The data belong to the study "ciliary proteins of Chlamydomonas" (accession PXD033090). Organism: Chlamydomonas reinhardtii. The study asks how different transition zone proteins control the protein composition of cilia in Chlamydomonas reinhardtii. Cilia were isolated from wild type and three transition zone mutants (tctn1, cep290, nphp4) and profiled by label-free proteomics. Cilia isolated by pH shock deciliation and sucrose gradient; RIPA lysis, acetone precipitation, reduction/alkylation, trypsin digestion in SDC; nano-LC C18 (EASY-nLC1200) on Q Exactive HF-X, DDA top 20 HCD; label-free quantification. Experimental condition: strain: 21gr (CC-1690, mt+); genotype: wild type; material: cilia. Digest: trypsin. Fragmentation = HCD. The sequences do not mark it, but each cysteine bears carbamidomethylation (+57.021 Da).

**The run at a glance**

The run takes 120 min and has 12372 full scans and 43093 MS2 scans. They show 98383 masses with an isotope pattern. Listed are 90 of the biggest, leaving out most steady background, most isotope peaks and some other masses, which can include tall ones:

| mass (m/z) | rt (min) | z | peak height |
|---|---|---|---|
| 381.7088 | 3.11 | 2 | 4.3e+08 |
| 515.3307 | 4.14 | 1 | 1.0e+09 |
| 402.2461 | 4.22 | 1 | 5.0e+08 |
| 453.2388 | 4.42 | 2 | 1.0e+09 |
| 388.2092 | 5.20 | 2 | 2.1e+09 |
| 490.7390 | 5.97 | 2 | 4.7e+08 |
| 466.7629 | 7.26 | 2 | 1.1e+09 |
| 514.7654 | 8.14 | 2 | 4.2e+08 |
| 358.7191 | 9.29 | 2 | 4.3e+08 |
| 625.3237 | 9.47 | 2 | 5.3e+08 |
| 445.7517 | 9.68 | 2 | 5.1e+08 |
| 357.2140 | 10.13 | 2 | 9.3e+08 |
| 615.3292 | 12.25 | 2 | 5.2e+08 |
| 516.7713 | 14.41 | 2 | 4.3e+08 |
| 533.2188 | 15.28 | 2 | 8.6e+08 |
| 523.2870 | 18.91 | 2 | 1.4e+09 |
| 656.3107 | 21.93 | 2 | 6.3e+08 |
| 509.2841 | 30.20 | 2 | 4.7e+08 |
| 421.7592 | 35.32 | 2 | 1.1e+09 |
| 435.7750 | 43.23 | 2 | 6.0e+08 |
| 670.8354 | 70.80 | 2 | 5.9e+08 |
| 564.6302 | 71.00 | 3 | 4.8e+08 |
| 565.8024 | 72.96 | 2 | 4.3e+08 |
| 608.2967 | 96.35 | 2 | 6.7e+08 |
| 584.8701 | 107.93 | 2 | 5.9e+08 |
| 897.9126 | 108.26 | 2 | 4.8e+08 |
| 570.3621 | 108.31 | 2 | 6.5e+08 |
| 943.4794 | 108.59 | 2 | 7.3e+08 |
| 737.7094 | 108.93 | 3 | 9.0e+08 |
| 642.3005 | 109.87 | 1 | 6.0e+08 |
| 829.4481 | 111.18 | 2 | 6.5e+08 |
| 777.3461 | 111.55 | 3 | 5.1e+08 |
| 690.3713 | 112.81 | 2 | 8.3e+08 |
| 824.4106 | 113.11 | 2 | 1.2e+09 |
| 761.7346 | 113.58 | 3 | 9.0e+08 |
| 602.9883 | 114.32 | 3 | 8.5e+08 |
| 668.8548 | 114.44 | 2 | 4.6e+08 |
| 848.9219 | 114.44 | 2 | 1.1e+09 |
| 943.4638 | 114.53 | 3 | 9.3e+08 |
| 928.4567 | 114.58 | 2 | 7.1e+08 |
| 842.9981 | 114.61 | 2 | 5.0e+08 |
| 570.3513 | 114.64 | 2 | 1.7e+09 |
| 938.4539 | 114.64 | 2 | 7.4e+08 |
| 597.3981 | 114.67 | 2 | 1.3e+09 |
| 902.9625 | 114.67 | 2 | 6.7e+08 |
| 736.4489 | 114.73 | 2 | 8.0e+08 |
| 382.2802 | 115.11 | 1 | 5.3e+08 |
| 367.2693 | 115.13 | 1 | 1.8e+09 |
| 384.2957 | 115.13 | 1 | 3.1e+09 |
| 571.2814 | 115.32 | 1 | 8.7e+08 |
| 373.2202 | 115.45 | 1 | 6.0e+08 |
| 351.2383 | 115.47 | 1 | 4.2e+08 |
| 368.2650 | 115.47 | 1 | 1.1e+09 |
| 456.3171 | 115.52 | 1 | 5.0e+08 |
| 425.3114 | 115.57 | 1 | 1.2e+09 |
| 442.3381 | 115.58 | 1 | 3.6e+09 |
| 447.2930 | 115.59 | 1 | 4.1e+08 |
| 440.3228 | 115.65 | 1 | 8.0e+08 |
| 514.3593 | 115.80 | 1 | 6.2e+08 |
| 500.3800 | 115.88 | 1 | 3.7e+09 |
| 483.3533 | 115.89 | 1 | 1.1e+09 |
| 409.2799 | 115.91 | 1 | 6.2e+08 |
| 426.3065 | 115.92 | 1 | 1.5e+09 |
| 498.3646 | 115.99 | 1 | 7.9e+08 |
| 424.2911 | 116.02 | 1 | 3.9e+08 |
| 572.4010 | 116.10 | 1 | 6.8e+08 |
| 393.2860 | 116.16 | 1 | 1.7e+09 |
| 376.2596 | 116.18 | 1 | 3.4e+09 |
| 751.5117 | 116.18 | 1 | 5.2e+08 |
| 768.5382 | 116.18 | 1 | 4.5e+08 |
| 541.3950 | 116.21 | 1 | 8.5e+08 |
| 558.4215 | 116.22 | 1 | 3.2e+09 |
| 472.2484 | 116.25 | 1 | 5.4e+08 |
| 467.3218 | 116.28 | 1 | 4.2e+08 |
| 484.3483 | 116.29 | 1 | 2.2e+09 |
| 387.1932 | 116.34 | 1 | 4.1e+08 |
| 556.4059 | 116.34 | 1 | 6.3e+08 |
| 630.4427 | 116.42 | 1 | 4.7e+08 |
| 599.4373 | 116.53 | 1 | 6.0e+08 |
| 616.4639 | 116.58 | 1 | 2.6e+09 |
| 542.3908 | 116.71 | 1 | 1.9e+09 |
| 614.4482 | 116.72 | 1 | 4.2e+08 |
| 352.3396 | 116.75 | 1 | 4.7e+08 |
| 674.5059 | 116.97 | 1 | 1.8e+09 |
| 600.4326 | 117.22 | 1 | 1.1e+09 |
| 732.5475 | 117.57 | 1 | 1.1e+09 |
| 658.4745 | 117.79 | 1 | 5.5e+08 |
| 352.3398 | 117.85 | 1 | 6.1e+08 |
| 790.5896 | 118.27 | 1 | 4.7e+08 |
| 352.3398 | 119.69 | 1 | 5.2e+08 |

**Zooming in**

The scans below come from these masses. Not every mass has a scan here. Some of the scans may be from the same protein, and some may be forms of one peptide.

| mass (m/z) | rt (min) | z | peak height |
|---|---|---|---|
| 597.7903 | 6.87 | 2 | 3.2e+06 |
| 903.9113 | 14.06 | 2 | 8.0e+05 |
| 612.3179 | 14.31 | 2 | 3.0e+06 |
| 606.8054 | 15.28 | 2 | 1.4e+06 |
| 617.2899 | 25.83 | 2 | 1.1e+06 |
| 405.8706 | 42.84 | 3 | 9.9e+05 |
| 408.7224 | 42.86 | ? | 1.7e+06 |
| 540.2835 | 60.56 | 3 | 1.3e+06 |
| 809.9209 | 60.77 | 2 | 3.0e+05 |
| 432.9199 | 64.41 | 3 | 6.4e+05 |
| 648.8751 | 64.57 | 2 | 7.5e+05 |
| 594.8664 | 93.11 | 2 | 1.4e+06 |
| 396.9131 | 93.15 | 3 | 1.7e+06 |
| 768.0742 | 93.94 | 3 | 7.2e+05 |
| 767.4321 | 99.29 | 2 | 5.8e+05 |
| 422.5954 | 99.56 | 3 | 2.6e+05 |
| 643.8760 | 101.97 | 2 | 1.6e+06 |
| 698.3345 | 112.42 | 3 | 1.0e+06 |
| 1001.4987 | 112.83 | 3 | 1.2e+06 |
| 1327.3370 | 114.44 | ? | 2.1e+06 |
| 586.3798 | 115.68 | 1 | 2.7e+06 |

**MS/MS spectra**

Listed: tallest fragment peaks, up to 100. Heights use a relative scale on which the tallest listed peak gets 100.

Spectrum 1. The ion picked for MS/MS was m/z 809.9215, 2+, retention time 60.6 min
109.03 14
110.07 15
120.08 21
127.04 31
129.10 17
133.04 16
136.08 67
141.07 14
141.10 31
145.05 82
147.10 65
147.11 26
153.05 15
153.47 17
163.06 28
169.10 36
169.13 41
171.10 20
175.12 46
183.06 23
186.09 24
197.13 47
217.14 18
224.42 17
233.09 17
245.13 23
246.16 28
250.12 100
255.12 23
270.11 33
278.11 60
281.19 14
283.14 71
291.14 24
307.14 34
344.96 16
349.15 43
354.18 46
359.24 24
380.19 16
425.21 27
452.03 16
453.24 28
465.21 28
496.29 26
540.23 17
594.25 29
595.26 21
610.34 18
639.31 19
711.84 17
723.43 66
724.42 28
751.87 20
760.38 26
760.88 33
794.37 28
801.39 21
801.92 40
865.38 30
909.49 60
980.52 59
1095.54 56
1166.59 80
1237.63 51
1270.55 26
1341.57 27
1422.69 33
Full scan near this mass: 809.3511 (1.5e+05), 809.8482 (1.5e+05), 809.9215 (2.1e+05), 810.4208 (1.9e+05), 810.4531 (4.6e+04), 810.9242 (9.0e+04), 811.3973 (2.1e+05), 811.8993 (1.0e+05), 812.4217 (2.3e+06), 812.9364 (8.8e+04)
Identified fragments: 175.12 y1 +R; 246.16 y2 +A; 359.24 y3 +L; 496.29 y4 +H; 610.34 y5 +N; 723.43 y6 +L; 909.49 y8 +AD; 980.52 y9 +A; 1095.54 y10 +D; 1166.59 y11 +A; 1237.63 y12 +A; 1422.69 y14 +AN; 760.38 y15++ +P; 197.13 b2 +VP; 453.24 b5 +ANA; 639.31 b7 +AD; 751.87 y15-NH3++; 169.13 a2; 283.14 PAN internal; 354.18 PANA internal; 425.21 PANAA internal; 110.07 Imm-H; 760.88 y15++ M+1
Ranked matches:
1. VPANAADAADLNHLAR (prob. 0.99)
Protein: Cilia- and flagella-associated protein 43 (CHLRE_08g374700v5, A0A2K3DHL8)
Likely also present: NYACDSLSIESACK [z=2] - 147.11 y1; 278.11 b2; 307.14 y2; 349.15 b3; 465.21 y4; 594.25 y5; 794.37 y7

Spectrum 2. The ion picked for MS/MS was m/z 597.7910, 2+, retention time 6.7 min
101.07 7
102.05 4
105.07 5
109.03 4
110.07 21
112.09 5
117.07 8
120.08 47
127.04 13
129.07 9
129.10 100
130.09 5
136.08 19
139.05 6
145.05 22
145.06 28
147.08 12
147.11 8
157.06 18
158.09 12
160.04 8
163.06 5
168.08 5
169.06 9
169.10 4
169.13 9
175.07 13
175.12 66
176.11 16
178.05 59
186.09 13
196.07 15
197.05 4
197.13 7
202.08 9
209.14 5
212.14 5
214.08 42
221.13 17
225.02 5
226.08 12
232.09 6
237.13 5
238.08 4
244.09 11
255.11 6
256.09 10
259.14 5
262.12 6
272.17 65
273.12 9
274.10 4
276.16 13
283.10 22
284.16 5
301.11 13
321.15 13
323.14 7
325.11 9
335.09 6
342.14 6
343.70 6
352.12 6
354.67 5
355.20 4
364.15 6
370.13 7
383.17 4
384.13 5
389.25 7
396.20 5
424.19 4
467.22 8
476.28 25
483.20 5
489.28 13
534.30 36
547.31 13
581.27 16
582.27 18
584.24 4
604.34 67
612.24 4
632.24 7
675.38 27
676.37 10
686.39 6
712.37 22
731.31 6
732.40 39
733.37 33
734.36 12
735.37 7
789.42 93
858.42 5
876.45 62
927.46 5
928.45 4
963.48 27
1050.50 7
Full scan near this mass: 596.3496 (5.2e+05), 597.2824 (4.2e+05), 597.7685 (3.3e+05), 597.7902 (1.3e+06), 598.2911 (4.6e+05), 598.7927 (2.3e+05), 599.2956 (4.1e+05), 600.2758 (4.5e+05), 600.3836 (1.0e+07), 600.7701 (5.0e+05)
Identified fragments: 175.12 y1 +R; 276.16 y2 +T; 389.25 y3 +L; 476.28 y4 +S; 547.31 y5 +A; 604.34 y6 +G; 675.38 y7 +A; 732.40 y8 +G; 789.42 y9 +G; 876.45 y10 +S; 963.48 y11 +S; 1050.50 y12 +S; 145.06 b2 +GS; 232.09 b3 +S; 158.09 y1-NH3; 259.14 y2-NH3; 214.08 b3-H2O; 301.11 b4-H2O; 117.07 a2; 186.09 GGA internal; 202.08 SGG internal; 273.12 SGGA internal; 112.09 Imm-R-NH3
Ranked matches:
1. GSSSSGGAGASLTR (prob. 0.99)
Protein: Cilia- and flagella-associated protein 43 (CHLRE_08g374700v5, A0A2K3DHL8)

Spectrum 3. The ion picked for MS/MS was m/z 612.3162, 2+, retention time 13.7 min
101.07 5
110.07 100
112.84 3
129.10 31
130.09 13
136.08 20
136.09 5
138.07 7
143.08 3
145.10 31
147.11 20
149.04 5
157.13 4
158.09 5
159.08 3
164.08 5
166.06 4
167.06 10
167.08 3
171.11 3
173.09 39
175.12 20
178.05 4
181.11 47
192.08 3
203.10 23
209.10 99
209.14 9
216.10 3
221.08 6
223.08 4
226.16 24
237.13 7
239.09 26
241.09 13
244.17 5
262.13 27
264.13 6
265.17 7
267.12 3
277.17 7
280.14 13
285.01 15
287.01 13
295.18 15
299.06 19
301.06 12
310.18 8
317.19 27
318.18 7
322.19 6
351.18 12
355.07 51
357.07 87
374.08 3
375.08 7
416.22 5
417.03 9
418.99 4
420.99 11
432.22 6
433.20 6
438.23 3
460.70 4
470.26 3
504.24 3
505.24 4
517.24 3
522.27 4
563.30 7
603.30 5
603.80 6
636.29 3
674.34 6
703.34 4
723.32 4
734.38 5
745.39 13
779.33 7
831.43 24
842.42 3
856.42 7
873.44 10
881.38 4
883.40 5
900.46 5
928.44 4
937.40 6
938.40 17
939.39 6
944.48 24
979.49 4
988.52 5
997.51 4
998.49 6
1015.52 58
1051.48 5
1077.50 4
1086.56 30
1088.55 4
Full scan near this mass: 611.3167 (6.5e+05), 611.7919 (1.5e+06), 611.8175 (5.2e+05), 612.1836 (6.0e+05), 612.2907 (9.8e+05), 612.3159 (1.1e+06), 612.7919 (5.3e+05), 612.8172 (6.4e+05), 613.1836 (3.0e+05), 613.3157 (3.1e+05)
Identified fragments: 175.12 y1 +R; 317.19 y3 +AA; 432.22 y4 +D; 674.34 y6 +LE; 745.39 y7 +A; 873.44 y8 +Q; 944.48 y9 +A; 1015.52 y10 +A; 1086.56 y11 +A; 209.10 b2 +HA; 280.14 b3 +A; 351.18 b4 +A; 158.09 y1-NH3; 856.42 y8-NH3; 997.51 y10-H2O; 998.49 y10-NH3; 262.13 b3-H2O; 181.11 a2; 603.30 p-H2O++; 603.80 p-NH3++; 101.07 Imm-Q; 110.07 Imm-H
Ranked matches:
1. HAAAQALEDAAR (prob. 0.90)
Protein: Cilia- and flagella-associated protein 43 (CHLRE_08g374700v5, A0A2K3DHL8)

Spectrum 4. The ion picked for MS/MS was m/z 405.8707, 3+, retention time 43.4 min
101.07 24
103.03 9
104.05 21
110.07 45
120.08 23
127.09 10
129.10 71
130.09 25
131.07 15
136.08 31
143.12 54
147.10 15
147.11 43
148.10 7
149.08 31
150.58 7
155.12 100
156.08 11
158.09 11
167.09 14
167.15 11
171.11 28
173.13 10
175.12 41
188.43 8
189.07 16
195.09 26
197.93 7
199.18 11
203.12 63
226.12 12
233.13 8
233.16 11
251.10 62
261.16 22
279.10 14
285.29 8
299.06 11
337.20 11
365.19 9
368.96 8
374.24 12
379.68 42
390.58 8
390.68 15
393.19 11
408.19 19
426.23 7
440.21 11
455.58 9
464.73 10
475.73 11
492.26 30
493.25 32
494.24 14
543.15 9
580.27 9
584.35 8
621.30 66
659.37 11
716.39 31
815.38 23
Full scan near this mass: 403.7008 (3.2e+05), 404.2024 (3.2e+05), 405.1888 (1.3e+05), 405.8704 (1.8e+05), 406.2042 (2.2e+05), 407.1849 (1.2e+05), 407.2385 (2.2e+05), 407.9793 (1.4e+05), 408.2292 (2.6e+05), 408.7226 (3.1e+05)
Identified fragments: 175.12 y1 +R; 393.19 y3 +SM; 492.26 y4 +V; 621.30 y5 +E; 379.68 y6++ +H; 815.38 y7 +G; 408.19 y7++; 464.73 y8++ +L; 493.25 y9++ +G; 158.09 y1-NH3; 203.12 a2; 365.19 GLGH internal; 104.05 Imm-M; 110.07 Imm-H
Ranked matches:
1. VMGLGHEVSMR (prob. 0.99)
Protein: Cilia- and flagella-associated protein 43 (CHLRE_08g374700v5, A0A2K3DHL8)

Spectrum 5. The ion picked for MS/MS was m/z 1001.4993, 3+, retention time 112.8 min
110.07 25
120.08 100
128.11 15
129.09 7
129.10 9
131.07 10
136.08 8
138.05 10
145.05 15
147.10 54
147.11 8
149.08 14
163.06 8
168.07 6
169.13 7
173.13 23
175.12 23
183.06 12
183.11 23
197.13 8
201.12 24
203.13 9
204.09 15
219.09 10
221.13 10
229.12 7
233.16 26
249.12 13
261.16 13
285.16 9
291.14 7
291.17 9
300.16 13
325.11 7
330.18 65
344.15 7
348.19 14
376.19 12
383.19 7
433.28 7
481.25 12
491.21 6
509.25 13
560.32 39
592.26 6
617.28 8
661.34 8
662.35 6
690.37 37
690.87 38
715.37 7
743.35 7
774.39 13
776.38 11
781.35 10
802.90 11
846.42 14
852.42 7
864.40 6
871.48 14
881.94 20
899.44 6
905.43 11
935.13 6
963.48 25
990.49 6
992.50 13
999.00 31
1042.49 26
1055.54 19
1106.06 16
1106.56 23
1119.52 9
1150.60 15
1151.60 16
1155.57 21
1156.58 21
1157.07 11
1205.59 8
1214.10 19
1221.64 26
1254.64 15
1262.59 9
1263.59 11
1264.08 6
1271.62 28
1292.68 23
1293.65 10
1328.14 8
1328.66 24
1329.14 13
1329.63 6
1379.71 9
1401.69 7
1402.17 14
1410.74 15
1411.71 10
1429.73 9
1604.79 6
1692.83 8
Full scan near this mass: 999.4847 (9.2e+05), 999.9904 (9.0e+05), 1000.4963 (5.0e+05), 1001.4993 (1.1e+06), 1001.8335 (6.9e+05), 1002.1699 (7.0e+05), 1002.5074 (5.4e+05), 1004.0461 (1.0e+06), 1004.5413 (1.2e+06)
Identified fragments: 175.12 y1 +R; 560.32 y5; 776.38 y7 +TD; 905.43 y8 +E; 1042.49 y9 +H; 1155.57 y10 +L; 1254.64 y11 +V; 1410.74 y13 +GV; 774.39 y14++ +H; 1604.79 y15 +G; 802.90 y15++; 846.42 y16++ +S; 881.94 y17++ +A; 963.48 y18++ +Y; 999.00 y19++ +A; 1055.54 y20++ +L; 1106.06 y21++ +T; 1156.58 y22++ +T; 1214.10 y23++ +D; 1271.62 y24++ +D; 1328.14 y25++ +L; 1401.69 y26++ +F; 201.12 b2 +VT; 348.19 b3 +F; 990.49 y19-NH3++; 1205.59 y23-NH3++; 1262.59 y24-H2O++; 183.11 b2-H2O; 330.18 b3-H2O; 1293.65 b12-H2O; 173.13 a2; 221.13 TF-CO internal; 229.12 LD internal; 233.16 FL-CO internal; 249.12 TF internal; 261.16 FL internal; 344.15 LDD internal; 376.19 FLD internal; 491.21 FLDD internal; 110.07 Imm-H; 120.08 Imm-F; 136.08 Imm-Y; 1106.56 y21++ M+1
Ranked matches:
1. VTFLDDTTLAYASGHGVVLHETDSGLQR (prob. 0.99)
Protein: Cilia- and flagella-associated protein 43 (CHLRE_08g374700v5, A0A2K3DHL8)

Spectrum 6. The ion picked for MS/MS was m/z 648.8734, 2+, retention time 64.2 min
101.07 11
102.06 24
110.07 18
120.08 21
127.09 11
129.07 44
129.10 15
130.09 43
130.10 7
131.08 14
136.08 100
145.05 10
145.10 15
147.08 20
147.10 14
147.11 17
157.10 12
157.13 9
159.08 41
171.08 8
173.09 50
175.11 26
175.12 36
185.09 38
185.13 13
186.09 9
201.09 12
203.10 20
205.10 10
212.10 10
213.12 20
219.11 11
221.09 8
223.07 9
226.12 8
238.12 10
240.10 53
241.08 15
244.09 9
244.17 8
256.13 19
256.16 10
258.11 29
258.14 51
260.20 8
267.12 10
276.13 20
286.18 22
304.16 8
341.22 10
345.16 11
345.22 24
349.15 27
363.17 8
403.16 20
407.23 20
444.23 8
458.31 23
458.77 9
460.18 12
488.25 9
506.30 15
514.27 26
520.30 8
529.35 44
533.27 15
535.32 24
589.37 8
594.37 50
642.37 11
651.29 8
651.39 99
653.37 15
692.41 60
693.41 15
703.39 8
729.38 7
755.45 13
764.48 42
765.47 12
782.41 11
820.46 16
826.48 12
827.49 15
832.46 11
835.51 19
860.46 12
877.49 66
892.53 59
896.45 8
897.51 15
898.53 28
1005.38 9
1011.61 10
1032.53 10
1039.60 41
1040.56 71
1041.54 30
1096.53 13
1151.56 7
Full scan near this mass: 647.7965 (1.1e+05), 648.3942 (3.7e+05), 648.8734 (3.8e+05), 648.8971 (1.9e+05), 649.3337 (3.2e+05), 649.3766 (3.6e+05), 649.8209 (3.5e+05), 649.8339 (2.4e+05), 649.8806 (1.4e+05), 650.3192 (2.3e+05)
Identified fragments: 147.11 y1 +K; 244.17 y2 +P; 594.37 y5 +PPR; 651.39 y6 +G; 764.48 y7 +I; 835.51 y8 +A; 892.53 y9 +G; 1039.60 y10 +F; 520.30 y10++; 159.08 b2 +SA; 258.14 b3 +V; 533.27 b6 +FGA; 129.10 y1-H2O; 130.09 y1-NH3; 444.23 b5-H2O; 131.08 a2; 276.13 FGA internal; 304.16 VFG internal; 120.08 Imm-F
Ranked matches:
1. SAVFGAIGPPRPK (prob. 0.99)
Protein: Cilia- and flagella-associated protein 43 (CHLRE_08g374700v5, A0A2K3DHL8)
Likely also present: TALLAALKPQGGR [z=2] - 173.09 b2; 175.12 y1; 286.18 b3; 514.27 y5; 642.37 y6; 826.48 y8

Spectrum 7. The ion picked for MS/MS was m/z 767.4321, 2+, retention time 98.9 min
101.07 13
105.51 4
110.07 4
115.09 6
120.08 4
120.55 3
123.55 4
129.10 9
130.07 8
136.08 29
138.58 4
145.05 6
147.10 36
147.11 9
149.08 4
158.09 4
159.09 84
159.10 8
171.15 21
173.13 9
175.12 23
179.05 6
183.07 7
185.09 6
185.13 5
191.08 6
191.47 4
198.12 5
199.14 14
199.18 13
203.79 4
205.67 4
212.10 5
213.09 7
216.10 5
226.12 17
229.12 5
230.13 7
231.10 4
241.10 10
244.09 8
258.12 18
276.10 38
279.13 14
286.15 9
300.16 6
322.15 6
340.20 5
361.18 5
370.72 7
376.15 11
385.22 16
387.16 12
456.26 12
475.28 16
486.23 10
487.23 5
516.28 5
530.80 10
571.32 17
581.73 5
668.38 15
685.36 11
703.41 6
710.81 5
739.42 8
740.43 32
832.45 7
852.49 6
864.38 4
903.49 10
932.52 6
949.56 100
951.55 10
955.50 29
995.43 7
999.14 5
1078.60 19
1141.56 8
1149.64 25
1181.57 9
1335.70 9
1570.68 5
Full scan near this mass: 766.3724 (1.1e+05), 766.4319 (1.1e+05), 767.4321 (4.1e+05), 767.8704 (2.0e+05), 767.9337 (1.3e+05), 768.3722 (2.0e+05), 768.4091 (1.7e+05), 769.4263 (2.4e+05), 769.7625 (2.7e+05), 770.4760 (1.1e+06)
Identified fragments: 175.12 y1 +R; 668.38 y6; 739.42 y7 +A; 949.56 y9 +PL; 475.28 y9++; 1078.60 y10 +E; 1149.64 y11 +A; 1335.70 y12 +W; 199.14 b2 +VV; 385.22 b3 +W; 456.26 b4 +A; 158.09 y1-NH3; 932.52 y9-NH3; 530.80 y10-H2O++; 171.15 a2; 387.16 WAE internal; 486.23 VWAE internal; 110.07 Imm-H; 159.09 Imm-W
Ranked matches:
1. VVWAEPLAGTHVVR (prob. 0.99)
Protein: Cilia- and flagella-associated protein 43 (CHLRE_08g374700v5, A0A2K3DHL8)

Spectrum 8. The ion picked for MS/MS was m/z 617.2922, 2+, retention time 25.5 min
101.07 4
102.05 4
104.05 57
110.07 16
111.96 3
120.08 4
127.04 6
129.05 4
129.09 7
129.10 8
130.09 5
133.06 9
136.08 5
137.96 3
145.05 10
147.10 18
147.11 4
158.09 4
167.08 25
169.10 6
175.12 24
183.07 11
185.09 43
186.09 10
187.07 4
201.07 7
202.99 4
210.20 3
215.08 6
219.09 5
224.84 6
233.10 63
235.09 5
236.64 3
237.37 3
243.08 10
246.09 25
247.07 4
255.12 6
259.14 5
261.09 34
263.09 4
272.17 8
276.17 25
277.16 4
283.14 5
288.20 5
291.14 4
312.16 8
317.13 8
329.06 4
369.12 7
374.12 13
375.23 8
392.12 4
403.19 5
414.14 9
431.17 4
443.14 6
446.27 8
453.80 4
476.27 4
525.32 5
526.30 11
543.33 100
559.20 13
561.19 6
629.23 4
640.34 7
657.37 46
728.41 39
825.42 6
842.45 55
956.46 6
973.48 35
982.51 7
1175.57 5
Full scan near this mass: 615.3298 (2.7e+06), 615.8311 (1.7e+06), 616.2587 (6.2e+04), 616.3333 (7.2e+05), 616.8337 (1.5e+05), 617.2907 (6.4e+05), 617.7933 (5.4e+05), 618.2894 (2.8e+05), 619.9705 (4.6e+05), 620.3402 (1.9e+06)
Identified fragments: 175.12 y1 +R; 276.17 y2 +T; 375.23 y3 +V; 446.27 y4 +A; 543.33 y5 +P; 272.17 y5++; 657.37 y6 +N; 728.41 y7 +A; 842.45 y8 +N; 973.48 y9 +M; 261.09 b2 +EM; 158.09 y1-NH3; 259.14 y2-NH3; 525.32 y5-H2O; 526.30 y5-NH3; 640.34 y6-NH3; 825.42 y8-NH3; 956.46 y9-NH3; 243.08 b2-H2O; 374.12 b3-H2O; 559.20 b5-H2O; 102.05 a1; 233.10 a2; 169.10 PA internal; 186.09 NA internal; 235.09 MM-CO internal; 246.09 MN internal; 263.09 MM internal; 283.14 ANP internal; 317.13 MNA internal; 431.17 MNAN internal; 104.05 Imm-M
Ranked matches:
1. EMMNANPAVTR (prob. 0.99)
Protein: Cilia- and flagella-associated protein 43 (CHLRE_08g374700v5, A0A2K3DHL8)

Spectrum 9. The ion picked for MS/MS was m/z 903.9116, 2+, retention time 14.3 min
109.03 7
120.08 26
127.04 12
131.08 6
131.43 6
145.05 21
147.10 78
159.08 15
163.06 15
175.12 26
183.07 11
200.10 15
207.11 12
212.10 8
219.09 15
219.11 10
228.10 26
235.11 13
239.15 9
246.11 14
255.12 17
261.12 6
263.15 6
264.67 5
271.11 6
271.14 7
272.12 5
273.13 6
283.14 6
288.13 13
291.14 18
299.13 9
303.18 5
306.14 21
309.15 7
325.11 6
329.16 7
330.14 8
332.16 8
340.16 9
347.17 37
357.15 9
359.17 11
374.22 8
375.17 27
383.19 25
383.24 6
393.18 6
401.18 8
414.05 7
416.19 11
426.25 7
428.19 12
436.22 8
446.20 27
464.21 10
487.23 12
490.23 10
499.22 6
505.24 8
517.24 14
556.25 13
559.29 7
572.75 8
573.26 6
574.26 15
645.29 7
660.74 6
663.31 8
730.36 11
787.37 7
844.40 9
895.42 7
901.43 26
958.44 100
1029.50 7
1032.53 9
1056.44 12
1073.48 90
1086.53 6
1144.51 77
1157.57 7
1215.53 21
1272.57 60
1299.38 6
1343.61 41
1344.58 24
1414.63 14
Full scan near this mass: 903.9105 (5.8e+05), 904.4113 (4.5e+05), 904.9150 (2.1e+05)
Identified fragments: 175.12 y1 +R; 303.18 y2 +Q; 374.22 y3 +A; 559.29 y6 +GGA; 730.36 y9 +GGG; 787.37 y10 +G; 844.40 y11 +G; 901.43 y12 +G; 958.44 y13 +G; 1073.48 y14 +N(deam); 1144.51 y15 +A; 572.75 y15++; 1215.53 y16 +A; 1272.57 y17 +G; 1343.61 y18 +A; 1414.63 y19 +A; 159.08 b2 +SA; 246.11 b3 +S; 393.18 b4 +F; 464.21 b5 +A; 663.31 b8 +AGA; 1056.44 y14-NH3; 228.10 b3-H2O; 375.17 b4-H2O; 446.20 b5-H2O; 517.24 b6-H2O; 574.26 b7-H2O; 645.29 b8-H2O; 131.08 a2; 436.22 a5; 200.10 AQ internal; 207.11 SF-CO internal; 219.11 FA internal; 235.11 SF internal; 271.14 AAQ internal; 288.13 ASF-H2O internal; 306.14 ASF internal; 347.17 FAAG internal; 120.08 Imm-F
Ranked matches:
1. SASFAAGAAN(deam)GGGGGGGGGAAQR (prob. 0.99)
Protein: Cilia- and flagella-associated protein 43 (CHLRE_08g374700v5, A0A2K3DHL8)

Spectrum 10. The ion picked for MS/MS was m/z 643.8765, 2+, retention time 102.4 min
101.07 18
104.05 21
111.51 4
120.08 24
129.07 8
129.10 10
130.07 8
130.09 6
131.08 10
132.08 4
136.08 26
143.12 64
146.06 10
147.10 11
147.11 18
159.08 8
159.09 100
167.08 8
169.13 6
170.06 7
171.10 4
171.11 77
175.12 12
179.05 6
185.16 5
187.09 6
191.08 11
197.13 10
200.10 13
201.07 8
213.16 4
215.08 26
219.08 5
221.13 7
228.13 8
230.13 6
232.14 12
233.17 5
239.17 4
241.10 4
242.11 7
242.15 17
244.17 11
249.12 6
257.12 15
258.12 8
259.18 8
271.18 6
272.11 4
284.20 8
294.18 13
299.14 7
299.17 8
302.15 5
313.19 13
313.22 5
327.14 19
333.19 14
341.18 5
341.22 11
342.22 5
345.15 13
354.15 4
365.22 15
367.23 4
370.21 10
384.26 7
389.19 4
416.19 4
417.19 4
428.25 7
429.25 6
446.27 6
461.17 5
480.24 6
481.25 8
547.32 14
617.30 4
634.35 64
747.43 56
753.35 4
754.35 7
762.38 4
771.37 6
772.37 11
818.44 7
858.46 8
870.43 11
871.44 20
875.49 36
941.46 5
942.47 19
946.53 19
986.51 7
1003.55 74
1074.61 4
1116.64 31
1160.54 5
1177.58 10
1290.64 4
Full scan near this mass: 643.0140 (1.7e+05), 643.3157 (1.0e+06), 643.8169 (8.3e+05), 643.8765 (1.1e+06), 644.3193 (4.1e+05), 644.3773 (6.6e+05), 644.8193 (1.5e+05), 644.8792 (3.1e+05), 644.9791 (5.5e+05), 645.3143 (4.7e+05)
Identified fragments: 175.12 y1 +R; 232.14 y2 +G; 333.19 y3 +T; 446.27 y4 +L; 547.32 y5 +T; 634.35 y6 +S; 747.43 y7 +L; 875.49 y8 +Q; 946.53 y9 +A; 1003.55 y10 +G; 1116.64 y11 +L; 171.11 b2 +AV; 284.20 b3 +L; 341.22 b4 +G; 429.25 y4-NH3; 365.22 y7-H2O++; 858.46 y8-NH3; 143.12 a2; 313.22 a4; 242.15 LGA internal; 257.12 GAQ internal; 313.19 AQL internal; 370.21 LGAQ internal; 101.07 Imm-Q
Ranked matches:
1. AVLGAQLSTLTGR (prob. 0.99)
Protein: Cilia- and flagella-associated protein 43 (CHLRE_08g374700v5, A0A2K3DHL8)
Likely also present: GTWAVQYDAFK [z=2] - 147.11 y1; 159.08 b2; 294.18 y2; 345.15 b3; 416.19 b4; 480.24 y4; 771.37 y6; 870.43 y7

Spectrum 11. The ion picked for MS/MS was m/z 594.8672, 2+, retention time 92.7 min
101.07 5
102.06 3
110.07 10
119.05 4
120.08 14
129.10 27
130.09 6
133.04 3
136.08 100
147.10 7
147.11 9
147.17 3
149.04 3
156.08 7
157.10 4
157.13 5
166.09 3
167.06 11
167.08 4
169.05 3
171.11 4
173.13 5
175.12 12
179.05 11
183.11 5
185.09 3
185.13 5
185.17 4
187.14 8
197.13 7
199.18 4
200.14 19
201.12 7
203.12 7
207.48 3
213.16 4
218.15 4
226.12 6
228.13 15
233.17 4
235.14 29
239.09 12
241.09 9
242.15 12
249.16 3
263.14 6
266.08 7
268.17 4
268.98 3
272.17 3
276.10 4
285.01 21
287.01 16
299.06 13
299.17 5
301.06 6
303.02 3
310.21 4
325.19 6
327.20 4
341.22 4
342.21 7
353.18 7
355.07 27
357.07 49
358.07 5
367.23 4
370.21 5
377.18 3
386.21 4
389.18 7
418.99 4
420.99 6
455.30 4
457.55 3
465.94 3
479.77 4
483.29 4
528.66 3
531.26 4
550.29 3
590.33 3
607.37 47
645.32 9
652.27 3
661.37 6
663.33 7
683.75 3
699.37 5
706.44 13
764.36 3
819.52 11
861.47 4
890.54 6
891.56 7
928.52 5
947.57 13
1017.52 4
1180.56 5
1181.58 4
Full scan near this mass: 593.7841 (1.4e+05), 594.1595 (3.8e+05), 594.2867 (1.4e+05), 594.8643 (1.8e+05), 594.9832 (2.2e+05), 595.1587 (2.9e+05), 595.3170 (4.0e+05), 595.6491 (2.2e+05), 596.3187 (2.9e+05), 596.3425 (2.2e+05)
Identified fragments: 175.12 y1 +R; 607.37 y5; 706.44 y6 +V; 819.52 y7 +L; 890.54 y8 +A; 947.57 y9 +G; 242.15 b3 +AGL; 299.17 b4 +G; 370.21 b5 +A; 483.29 b6 +L; 590.33 y5-NH3; 101.07 a2; 342.21 a5; 455.30 a6; 110.07 Imm-H
Ranked matches:
1. AGLGALVPVHVR (prob. 0.99)
Protein: Cilia- and flagella-associated protein 43 (CHLRE_08g374700v5, A0A2K3DHL8)

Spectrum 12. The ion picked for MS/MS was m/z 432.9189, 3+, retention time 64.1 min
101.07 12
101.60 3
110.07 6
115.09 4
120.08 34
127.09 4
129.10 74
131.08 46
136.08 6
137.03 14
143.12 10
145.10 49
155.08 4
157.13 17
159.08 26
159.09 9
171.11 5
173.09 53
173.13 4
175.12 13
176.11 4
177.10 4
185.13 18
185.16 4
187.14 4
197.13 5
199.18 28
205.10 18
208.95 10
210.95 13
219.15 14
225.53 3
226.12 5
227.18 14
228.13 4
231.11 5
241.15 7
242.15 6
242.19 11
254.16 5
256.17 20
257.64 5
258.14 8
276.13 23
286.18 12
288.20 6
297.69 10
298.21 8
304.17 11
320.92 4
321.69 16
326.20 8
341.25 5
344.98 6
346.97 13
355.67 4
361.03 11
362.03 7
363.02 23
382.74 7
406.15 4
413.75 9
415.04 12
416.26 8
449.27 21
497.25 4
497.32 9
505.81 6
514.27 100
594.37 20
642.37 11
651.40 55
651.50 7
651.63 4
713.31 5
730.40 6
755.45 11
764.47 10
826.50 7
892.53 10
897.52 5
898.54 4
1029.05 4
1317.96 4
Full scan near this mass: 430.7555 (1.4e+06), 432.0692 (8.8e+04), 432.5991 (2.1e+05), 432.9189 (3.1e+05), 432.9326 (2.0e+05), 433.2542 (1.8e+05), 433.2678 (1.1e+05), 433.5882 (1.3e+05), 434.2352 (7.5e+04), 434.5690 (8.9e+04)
The same neutral mass as scan 6, at another charge and at about the same time. Shared peaks include that scan's b2, b3, y5, y6, y7 and y9.
Identified fragments: 497.32 y4; 594.37 y5 +P; 297.69 y5++; 651.40 y6 +G; 326.20 y6++; 764.47 y7 +I; 382.74 y7++; 892.53 y9 +GA; 159.08 b2 +SA; 258.14 b3 +V; 129.10 y1-H2O; 131.08 a2; 242.15 GAI internal; 276.13 FGA internal; 304.17 VFG internal; 120.08 Imm-F
Ranked matches:
1. SAVFGAIGPPRPK (prob. 0.99)
Protein: Cilia- and flagella-associated protein 43 (CHLRE_08g374700v5, A0A2K3DHL8)
Likely also present: TALLAALKPQGGR [z=3] - 173.09 b2; 175.12 y1; 286.18 b3; 514.27 y5; 642.37 y6; 755.45 y7; 897.52 y9

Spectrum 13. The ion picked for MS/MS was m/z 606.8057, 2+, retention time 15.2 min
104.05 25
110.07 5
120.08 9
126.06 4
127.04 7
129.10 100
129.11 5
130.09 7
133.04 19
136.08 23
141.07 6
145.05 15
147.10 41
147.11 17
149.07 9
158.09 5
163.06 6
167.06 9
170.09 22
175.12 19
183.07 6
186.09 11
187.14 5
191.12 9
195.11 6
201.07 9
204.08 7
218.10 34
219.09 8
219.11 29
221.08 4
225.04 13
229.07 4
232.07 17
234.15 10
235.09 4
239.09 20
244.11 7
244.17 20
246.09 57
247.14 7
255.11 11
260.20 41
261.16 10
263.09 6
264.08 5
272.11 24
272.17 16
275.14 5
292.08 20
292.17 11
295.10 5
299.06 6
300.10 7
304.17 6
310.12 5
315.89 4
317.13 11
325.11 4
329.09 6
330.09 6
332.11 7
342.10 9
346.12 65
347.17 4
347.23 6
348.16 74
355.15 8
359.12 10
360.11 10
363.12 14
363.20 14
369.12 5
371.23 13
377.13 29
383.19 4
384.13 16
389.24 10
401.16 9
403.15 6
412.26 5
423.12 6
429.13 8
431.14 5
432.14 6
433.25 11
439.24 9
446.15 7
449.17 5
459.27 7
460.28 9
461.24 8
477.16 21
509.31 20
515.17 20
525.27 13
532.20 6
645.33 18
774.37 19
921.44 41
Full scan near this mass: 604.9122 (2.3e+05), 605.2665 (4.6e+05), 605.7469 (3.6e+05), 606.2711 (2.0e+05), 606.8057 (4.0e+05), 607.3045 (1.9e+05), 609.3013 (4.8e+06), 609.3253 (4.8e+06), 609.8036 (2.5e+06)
Identified fragments: 175.12 y1 +R; 459.27 y5; 645.33 y7 +GE; 774.37 y8 +E; 921.44 y9 +F; 525.27 y10++ +K; 292.17 b2 +YK; 439.24 b3 +F; 158.09 y1-NH3; 275.14 b2-NH3; 120.08 Imm-F; 136.08 Imm-Y
Ranked matches:
1. YKFEGEAAAAR (prob. 0.90)
Protein: Cilia- and flagella-associated protein 43 (CHLRE_08g374700v5, A0A2K3DHL8)

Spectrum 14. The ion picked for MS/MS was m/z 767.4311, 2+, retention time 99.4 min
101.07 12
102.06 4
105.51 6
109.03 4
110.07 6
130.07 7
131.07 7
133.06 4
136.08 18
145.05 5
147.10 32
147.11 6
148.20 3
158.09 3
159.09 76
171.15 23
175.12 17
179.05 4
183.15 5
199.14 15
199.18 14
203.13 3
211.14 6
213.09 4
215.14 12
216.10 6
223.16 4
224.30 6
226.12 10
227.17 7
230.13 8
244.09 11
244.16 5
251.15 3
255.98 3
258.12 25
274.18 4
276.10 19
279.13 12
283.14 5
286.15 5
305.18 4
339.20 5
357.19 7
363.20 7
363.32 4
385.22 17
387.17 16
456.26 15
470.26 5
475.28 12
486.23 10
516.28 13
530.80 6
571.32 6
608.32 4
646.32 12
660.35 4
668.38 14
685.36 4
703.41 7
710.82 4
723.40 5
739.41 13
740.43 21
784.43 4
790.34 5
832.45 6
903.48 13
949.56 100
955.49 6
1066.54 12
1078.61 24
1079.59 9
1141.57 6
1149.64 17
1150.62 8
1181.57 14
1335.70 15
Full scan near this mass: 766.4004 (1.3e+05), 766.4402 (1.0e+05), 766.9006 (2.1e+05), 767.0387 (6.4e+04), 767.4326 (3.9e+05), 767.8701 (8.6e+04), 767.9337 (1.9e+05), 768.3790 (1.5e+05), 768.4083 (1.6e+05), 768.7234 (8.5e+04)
The same precursor as scan 7. Shared peaks include scan 7's y1, y6, y7, y9, y9++, y10, y11 and y12.
Identified fragments: 175.12 y1 +R; 274.18 y2 +V; 668.38 y6; 739.41 y7 +A; 949.56 y9 +PL; 475.28 y9++; 1078.61 y10 +E; 1149.64 y11 +A; 1335.70 y12 +W; 199.14 b2 +VV; 385.22 b3 +W; 456.26 b4 +A; 158.09 y1-NH3; 530.80 y10-H2O++; 171.15 a2; 183.15 PL-CO internal; 211.14 PL internal; 230.13 WA-CO internal; 258.12 WA internal; 286.15 VW internal; 339.20 PLAG internal; 387.17 WAE internal; 486.23 VWAE internal; 102.06 Imm-E; 110.07 Imm-H; 159.09 Imm-W
Ranked matches:
1. VVWAEPLAGTHVVR (prob. 0.99)
Protein: Cilia- and flagella-associated protein 43 (CHLRE_08g374700v5, A0A2K3DHL8)

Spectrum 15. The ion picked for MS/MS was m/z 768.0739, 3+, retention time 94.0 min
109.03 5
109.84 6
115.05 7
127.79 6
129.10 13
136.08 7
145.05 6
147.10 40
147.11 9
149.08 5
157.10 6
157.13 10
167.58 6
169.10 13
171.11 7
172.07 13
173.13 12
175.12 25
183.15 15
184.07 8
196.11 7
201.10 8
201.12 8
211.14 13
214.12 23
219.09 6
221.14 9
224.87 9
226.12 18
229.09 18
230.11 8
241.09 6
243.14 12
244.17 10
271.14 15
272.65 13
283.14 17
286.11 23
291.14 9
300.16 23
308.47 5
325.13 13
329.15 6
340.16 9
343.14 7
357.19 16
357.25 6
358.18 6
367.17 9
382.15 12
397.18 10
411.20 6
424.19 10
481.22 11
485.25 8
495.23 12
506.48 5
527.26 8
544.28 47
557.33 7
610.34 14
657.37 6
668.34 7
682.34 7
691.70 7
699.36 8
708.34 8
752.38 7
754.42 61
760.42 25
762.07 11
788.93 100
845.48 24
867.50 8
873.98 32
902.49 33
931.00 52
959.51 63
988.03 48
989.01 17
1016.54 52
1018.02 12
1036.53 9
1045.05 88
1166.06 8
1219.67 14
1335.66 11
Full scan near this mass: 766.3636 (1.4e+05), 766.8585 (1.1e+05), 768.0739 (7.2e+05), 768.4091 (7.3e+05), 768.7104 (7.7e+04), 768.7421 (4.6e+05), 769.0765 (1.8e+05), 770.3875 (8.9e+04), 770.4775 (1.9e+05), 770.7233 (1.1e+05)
Identified fragments: 175.12 y1 +R; 544.28 y5; 272.65 y5++; 657.37 y6 +L; 754.42 y7 +P; 867.50 y8 +L; 1219.67 y12; 610.34 y12++; 760.42 y15++ +GSR; 788.93 y16++ +G; 845.48 y17++ +L; 873.98 y18++ +G; 902.49 y19++ +G; 931.00 y20++ +G; 959.51 y21++ +G; 988.03 y22++ +G; 1016.54 y23++ +G; 1045.05 y24++ +G; 115.05 b2 +GG; 214.12 b3 +V; 271.14 b4 +G; 527.26 y5-NH3; 1036.53 y24-NH3++; 196.11 b3-H2O; 367.17 b6-H2O; 424.19 b7-H2O; 481.22 b8-H2O; 708.34 b11-H2O; 243.14 a4; 762.07 p-H2O+++; 129.10 GV-CO internal; 157.10 GV internal; 171.11 GL internal; 172.07 GGG internal; 183.15 LP-CO internal; 211.14 LP internal; 229.09 GGGG internal; 358.18 GGSR internal
Ranked matches:
1. GGVGGGGGGGLGGSRPPSALPLPGSQR (prob. 0.99)
Protein: Cilia- and flagella-associated protein 43 (CHLRE_08g374700v5, A0A2K3DHL8)

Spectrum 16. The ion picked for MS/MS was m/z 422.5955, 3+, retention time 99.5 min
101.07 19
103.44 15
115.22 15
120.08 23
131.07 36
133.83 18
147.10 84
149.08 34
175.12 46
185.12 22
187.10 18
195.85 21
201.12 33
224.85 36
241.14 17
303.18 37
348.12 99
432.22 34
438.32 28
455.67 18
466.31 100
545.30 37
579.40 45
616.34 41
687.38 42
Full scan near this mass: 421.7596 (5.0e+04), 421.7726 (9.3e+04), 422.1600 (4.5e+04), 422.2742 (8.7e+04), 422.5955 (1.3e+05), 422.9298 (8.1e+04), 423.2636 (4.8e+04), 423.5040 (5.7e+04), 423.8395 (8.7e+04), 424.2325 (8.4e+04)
Identified fragments: 175.12 y1 +R; 303.18 y2 +Q; 432.22 y3 +E; 545.30 y4 +L; 616.34 y5 +A; 687.38 y6 +A; 466.31 b4; 579.40 b5 +L; 120.08 b2-NH3++; 438.32 a4; 101.07 Imm-Q
Ranked matches:
1. RVPLLAALEQR (prob. 0.99)
Protein: Cilia- and flagella-associated protein 43 (CHLRE_08g374700v5, A0A2K3DHL8)

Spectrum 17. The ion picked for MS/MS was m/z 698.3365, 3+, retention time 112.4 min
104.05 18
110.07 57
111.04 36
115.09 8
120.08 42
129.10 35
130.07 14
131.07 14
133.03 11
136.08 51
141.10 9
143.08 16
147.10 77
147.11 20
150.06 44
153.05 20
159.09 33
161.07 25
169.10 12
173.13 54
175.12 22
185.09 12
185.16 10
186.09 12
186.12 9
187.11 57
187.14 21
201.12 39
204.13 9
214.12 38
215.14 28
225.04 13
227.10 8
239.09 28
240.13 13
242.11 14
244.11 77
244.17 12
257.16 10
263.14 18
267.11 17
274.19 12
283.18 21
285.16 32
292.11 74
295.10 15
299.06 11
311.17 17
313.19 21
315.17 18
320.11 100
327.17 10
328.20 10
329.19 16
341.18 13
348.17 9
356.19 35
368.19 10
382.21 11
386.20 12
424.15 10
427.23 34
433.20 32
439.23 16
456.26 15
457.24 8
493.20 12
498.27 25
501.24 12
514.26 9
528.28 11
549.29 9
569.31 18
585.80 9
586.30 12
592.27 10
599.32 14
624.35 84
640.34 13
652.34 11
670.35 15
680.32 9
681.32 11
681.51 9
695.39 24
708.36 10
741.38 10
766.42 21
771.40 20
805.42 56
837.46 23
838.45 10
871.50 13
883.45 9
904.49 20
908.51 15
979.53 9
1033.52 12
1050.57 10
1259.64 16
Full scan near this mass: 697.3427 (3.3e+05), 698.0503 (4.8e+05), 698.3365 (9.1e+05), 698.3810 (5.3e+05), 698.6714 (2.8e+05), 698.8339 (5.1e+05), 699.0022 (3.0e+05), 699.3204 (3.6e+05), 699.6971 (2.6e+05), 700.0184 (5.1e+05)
Identified fragments: 143.08 b2 +AA; 214.12 b3 +A; 285.16 b4 +A; 356.19 b5 +A; 427.23 b6 +A; 498.27 b7 +A; 569.31 b8 +A; 640.34 b9 +A; 115.09 a2; 186.12 a3; 257.16 a4; 328.20 a5
Ranked matches:
1. AAAAAAAAAAAAAAADNGPGSDAPPT (prob. 0.60)
Protein: Cilia- and flagella-associated protein 43 (CHLRE_08g374700v5, A0A2K3DHL8), if the peptide is right

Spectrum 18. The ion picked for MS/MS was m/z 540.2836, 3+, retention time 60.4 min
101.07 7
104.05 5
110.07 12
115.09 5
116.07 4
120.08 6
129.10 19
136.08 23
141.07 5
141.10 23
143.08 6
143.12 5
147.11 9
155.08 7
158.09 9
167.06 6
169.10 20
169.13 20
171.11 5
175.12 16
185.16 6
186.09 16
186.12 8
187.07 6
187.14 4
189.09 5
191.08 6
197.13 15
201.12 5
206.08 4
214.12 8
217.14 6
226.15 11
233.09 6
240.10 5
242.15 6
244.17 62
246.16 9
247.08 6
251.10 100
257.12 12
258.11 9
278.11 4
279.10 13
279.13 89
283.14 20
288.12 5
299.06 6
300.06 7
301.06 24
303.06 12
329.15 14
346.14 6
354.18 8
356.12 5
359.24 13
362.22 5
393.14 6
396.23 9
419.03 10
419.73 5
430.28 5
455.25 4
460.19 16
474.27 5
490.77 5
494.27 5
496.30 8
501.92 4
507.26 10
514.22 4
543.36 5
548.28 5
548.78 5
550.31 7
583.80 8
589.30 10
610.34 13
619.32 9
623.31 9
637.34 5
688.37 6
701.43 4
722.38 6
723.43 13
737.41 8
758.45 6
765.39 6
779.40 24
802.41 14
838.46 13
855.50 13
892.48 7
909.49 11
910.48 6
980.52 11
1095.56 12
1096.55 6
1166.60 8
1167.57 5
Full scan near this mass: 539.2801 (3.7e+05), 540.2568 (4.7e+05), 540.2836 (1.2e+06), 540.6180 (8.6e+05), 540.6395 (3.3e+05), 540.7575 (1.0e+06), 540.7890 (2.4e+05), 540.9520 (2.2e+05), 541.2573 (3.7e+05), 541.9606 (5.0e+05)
Same neutral mass as scan 1, at another charge and at about the same time. The peaks in common include that scan's y3, y4, y5, y6, y8, y9, y10 and y11.
Identified fragments: 175.12 y1 +R; 246.16 y2 +A; 359.24 y3 +L; 496.30 y4 +H; 610.34 y5 +N; 723.43 y6 +L; 362.22 y6++; 838.46 y7 +D; 419.73 y7++; 909.49 y8 +A; 455.25 y8++; 980.52 y9 +A; 490.77 y9++; 1095.56 y10 +D; 548.28 y10++; 1166.60 y11 +A; 583.80 y11++; 619.32 y12++ +A; 197.13 b2 +VP; 158.09 y1-NH3; 892.48 y8-NH3; 507.26 b6-NH3; 169.13 a2; 257.12 ANA internal; 258.11 AAD internal; 283.14 PAN internal; 329.15 AADA internal; 354.18 PANA internal; 110.07 Imm-H
Ranked matches:
1. VPANAADAADLNHLAR (prob. 0.99)
Protein: Cilia- and flagella-associated protein 43 (CHLRE_08g374700v5, A0A2K3DHL8)

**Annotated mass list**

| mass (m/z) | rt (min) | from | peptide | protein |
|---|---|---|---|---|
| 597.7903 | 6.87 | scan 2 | GSSSSGGAGASLTR | Cilia- and flagella-associated protein 43 (A0A2K3DHL8) |
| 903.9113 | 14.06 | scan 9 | SASFAAGAAN(deam)GGGGGGGGGAAQR | Cilia- and flagella-associated protein 43 (A0A2K3DHL8) |
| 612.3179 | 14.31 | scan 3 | HAAAQALEDAAR | Cilia- and flagella-associated protein 43 (A0A2K3DHL8) |
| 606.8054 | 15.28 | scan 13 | YKFEGEAAAAR | Cilia- and flagella-associated protein 43 (A0A2K3DHL8) |
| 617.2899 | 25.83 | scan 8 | EMMNANPAVTR | Cilia- and flagella-associated protein 43 (A0A2K3DHL8) |
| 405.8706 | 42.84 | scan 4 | VMGLGHEVSMR | Cilia- and flagella-associated protein 43 (A0A2K3DHL8) |
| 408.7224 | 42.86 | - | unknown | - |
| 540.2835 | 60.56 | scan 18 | VPANAADAADLNHLAR | Cilia- and flagella-associated protein 43 (A0A2K3DHL8) |
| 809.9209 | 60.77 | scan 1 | VPANAADAADLNHLAR | Cilia- and flagella-associated protein 43 (A0A2K3DHL8) |
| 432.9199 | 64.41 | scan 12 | SAVFGAIGPPRPK | Cilia- and flagella-associated protein 43 (A0A2K3DHL8) |
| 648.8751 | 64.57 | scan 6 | SAVFGAIGPPRPK | Cilia- and flagella-associated protein 43 (A0A2K3DHL8) |
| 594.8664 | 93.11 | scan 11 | AGLGALVPVHVR | Cilia- and flagella-associated protein 43 (A0A2K3DHL8) |
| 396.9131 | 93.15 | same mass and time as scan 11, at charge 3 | AGLGALVPVHVR | Cilia- and flagella-associated protein 43 (A0A2K3DHL8) |
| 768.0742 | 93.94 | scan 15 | GGVGGGGGGGLGGSRPPSALPLPGSQR | Cilia- and flagella-associated protein 43 (A0A2K3DHL8) |
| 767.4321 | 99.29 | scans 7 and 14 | VVWAEPLAGTHVVR | Cilia- and flagella-associated protein 43 (A0A2K3DHL8) |
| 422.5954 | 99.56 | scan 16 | RVPLLAALEQR | Cilia- and flagella-associated protein 43 (A0A2K3DHL8) |
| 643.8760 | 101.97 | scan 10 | AVLGAQLSTLTGR | Cilia- and flagella-associated protein 43 (A0A2K3DHL8) |
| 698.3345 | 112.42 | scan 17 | AAAAAAAAAAAAAAADNGPGSDAPPT (uncertain) | Cilia- and flagella-associated protein 43 (A0A2K3DHL8), if the peptide is right |
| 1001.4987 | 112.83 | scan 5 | VTFLDDTTLAYASGHGVVLHETDSGLQR | Cilia- and flagella-associated protein 43 (A0A2K3DHL8) |
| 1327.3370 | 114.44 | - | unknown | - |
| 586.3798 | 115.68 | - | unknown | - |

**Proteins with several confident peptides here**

- Scans 1, 2, 3, 4, 5, 6, 7, 8, 9, 10, 11, 12, 13, 14, 15, 16 and 18: 14 peptides of Cilia- and flagella-associated protein 43 (CHLRE_08g374700v5, A0A2K3DHL8). These scans cover residues 15-42, 177-190, 693-708, 750-760, 1118-1130, 1135-1146, 1291-1301, 1569-1580, 1595-1605, 1717-1729, 1733-1743, 2017-2039, 2500-2526 and 2574-2587 of its 2630 residues. Scan 17 may belong here too.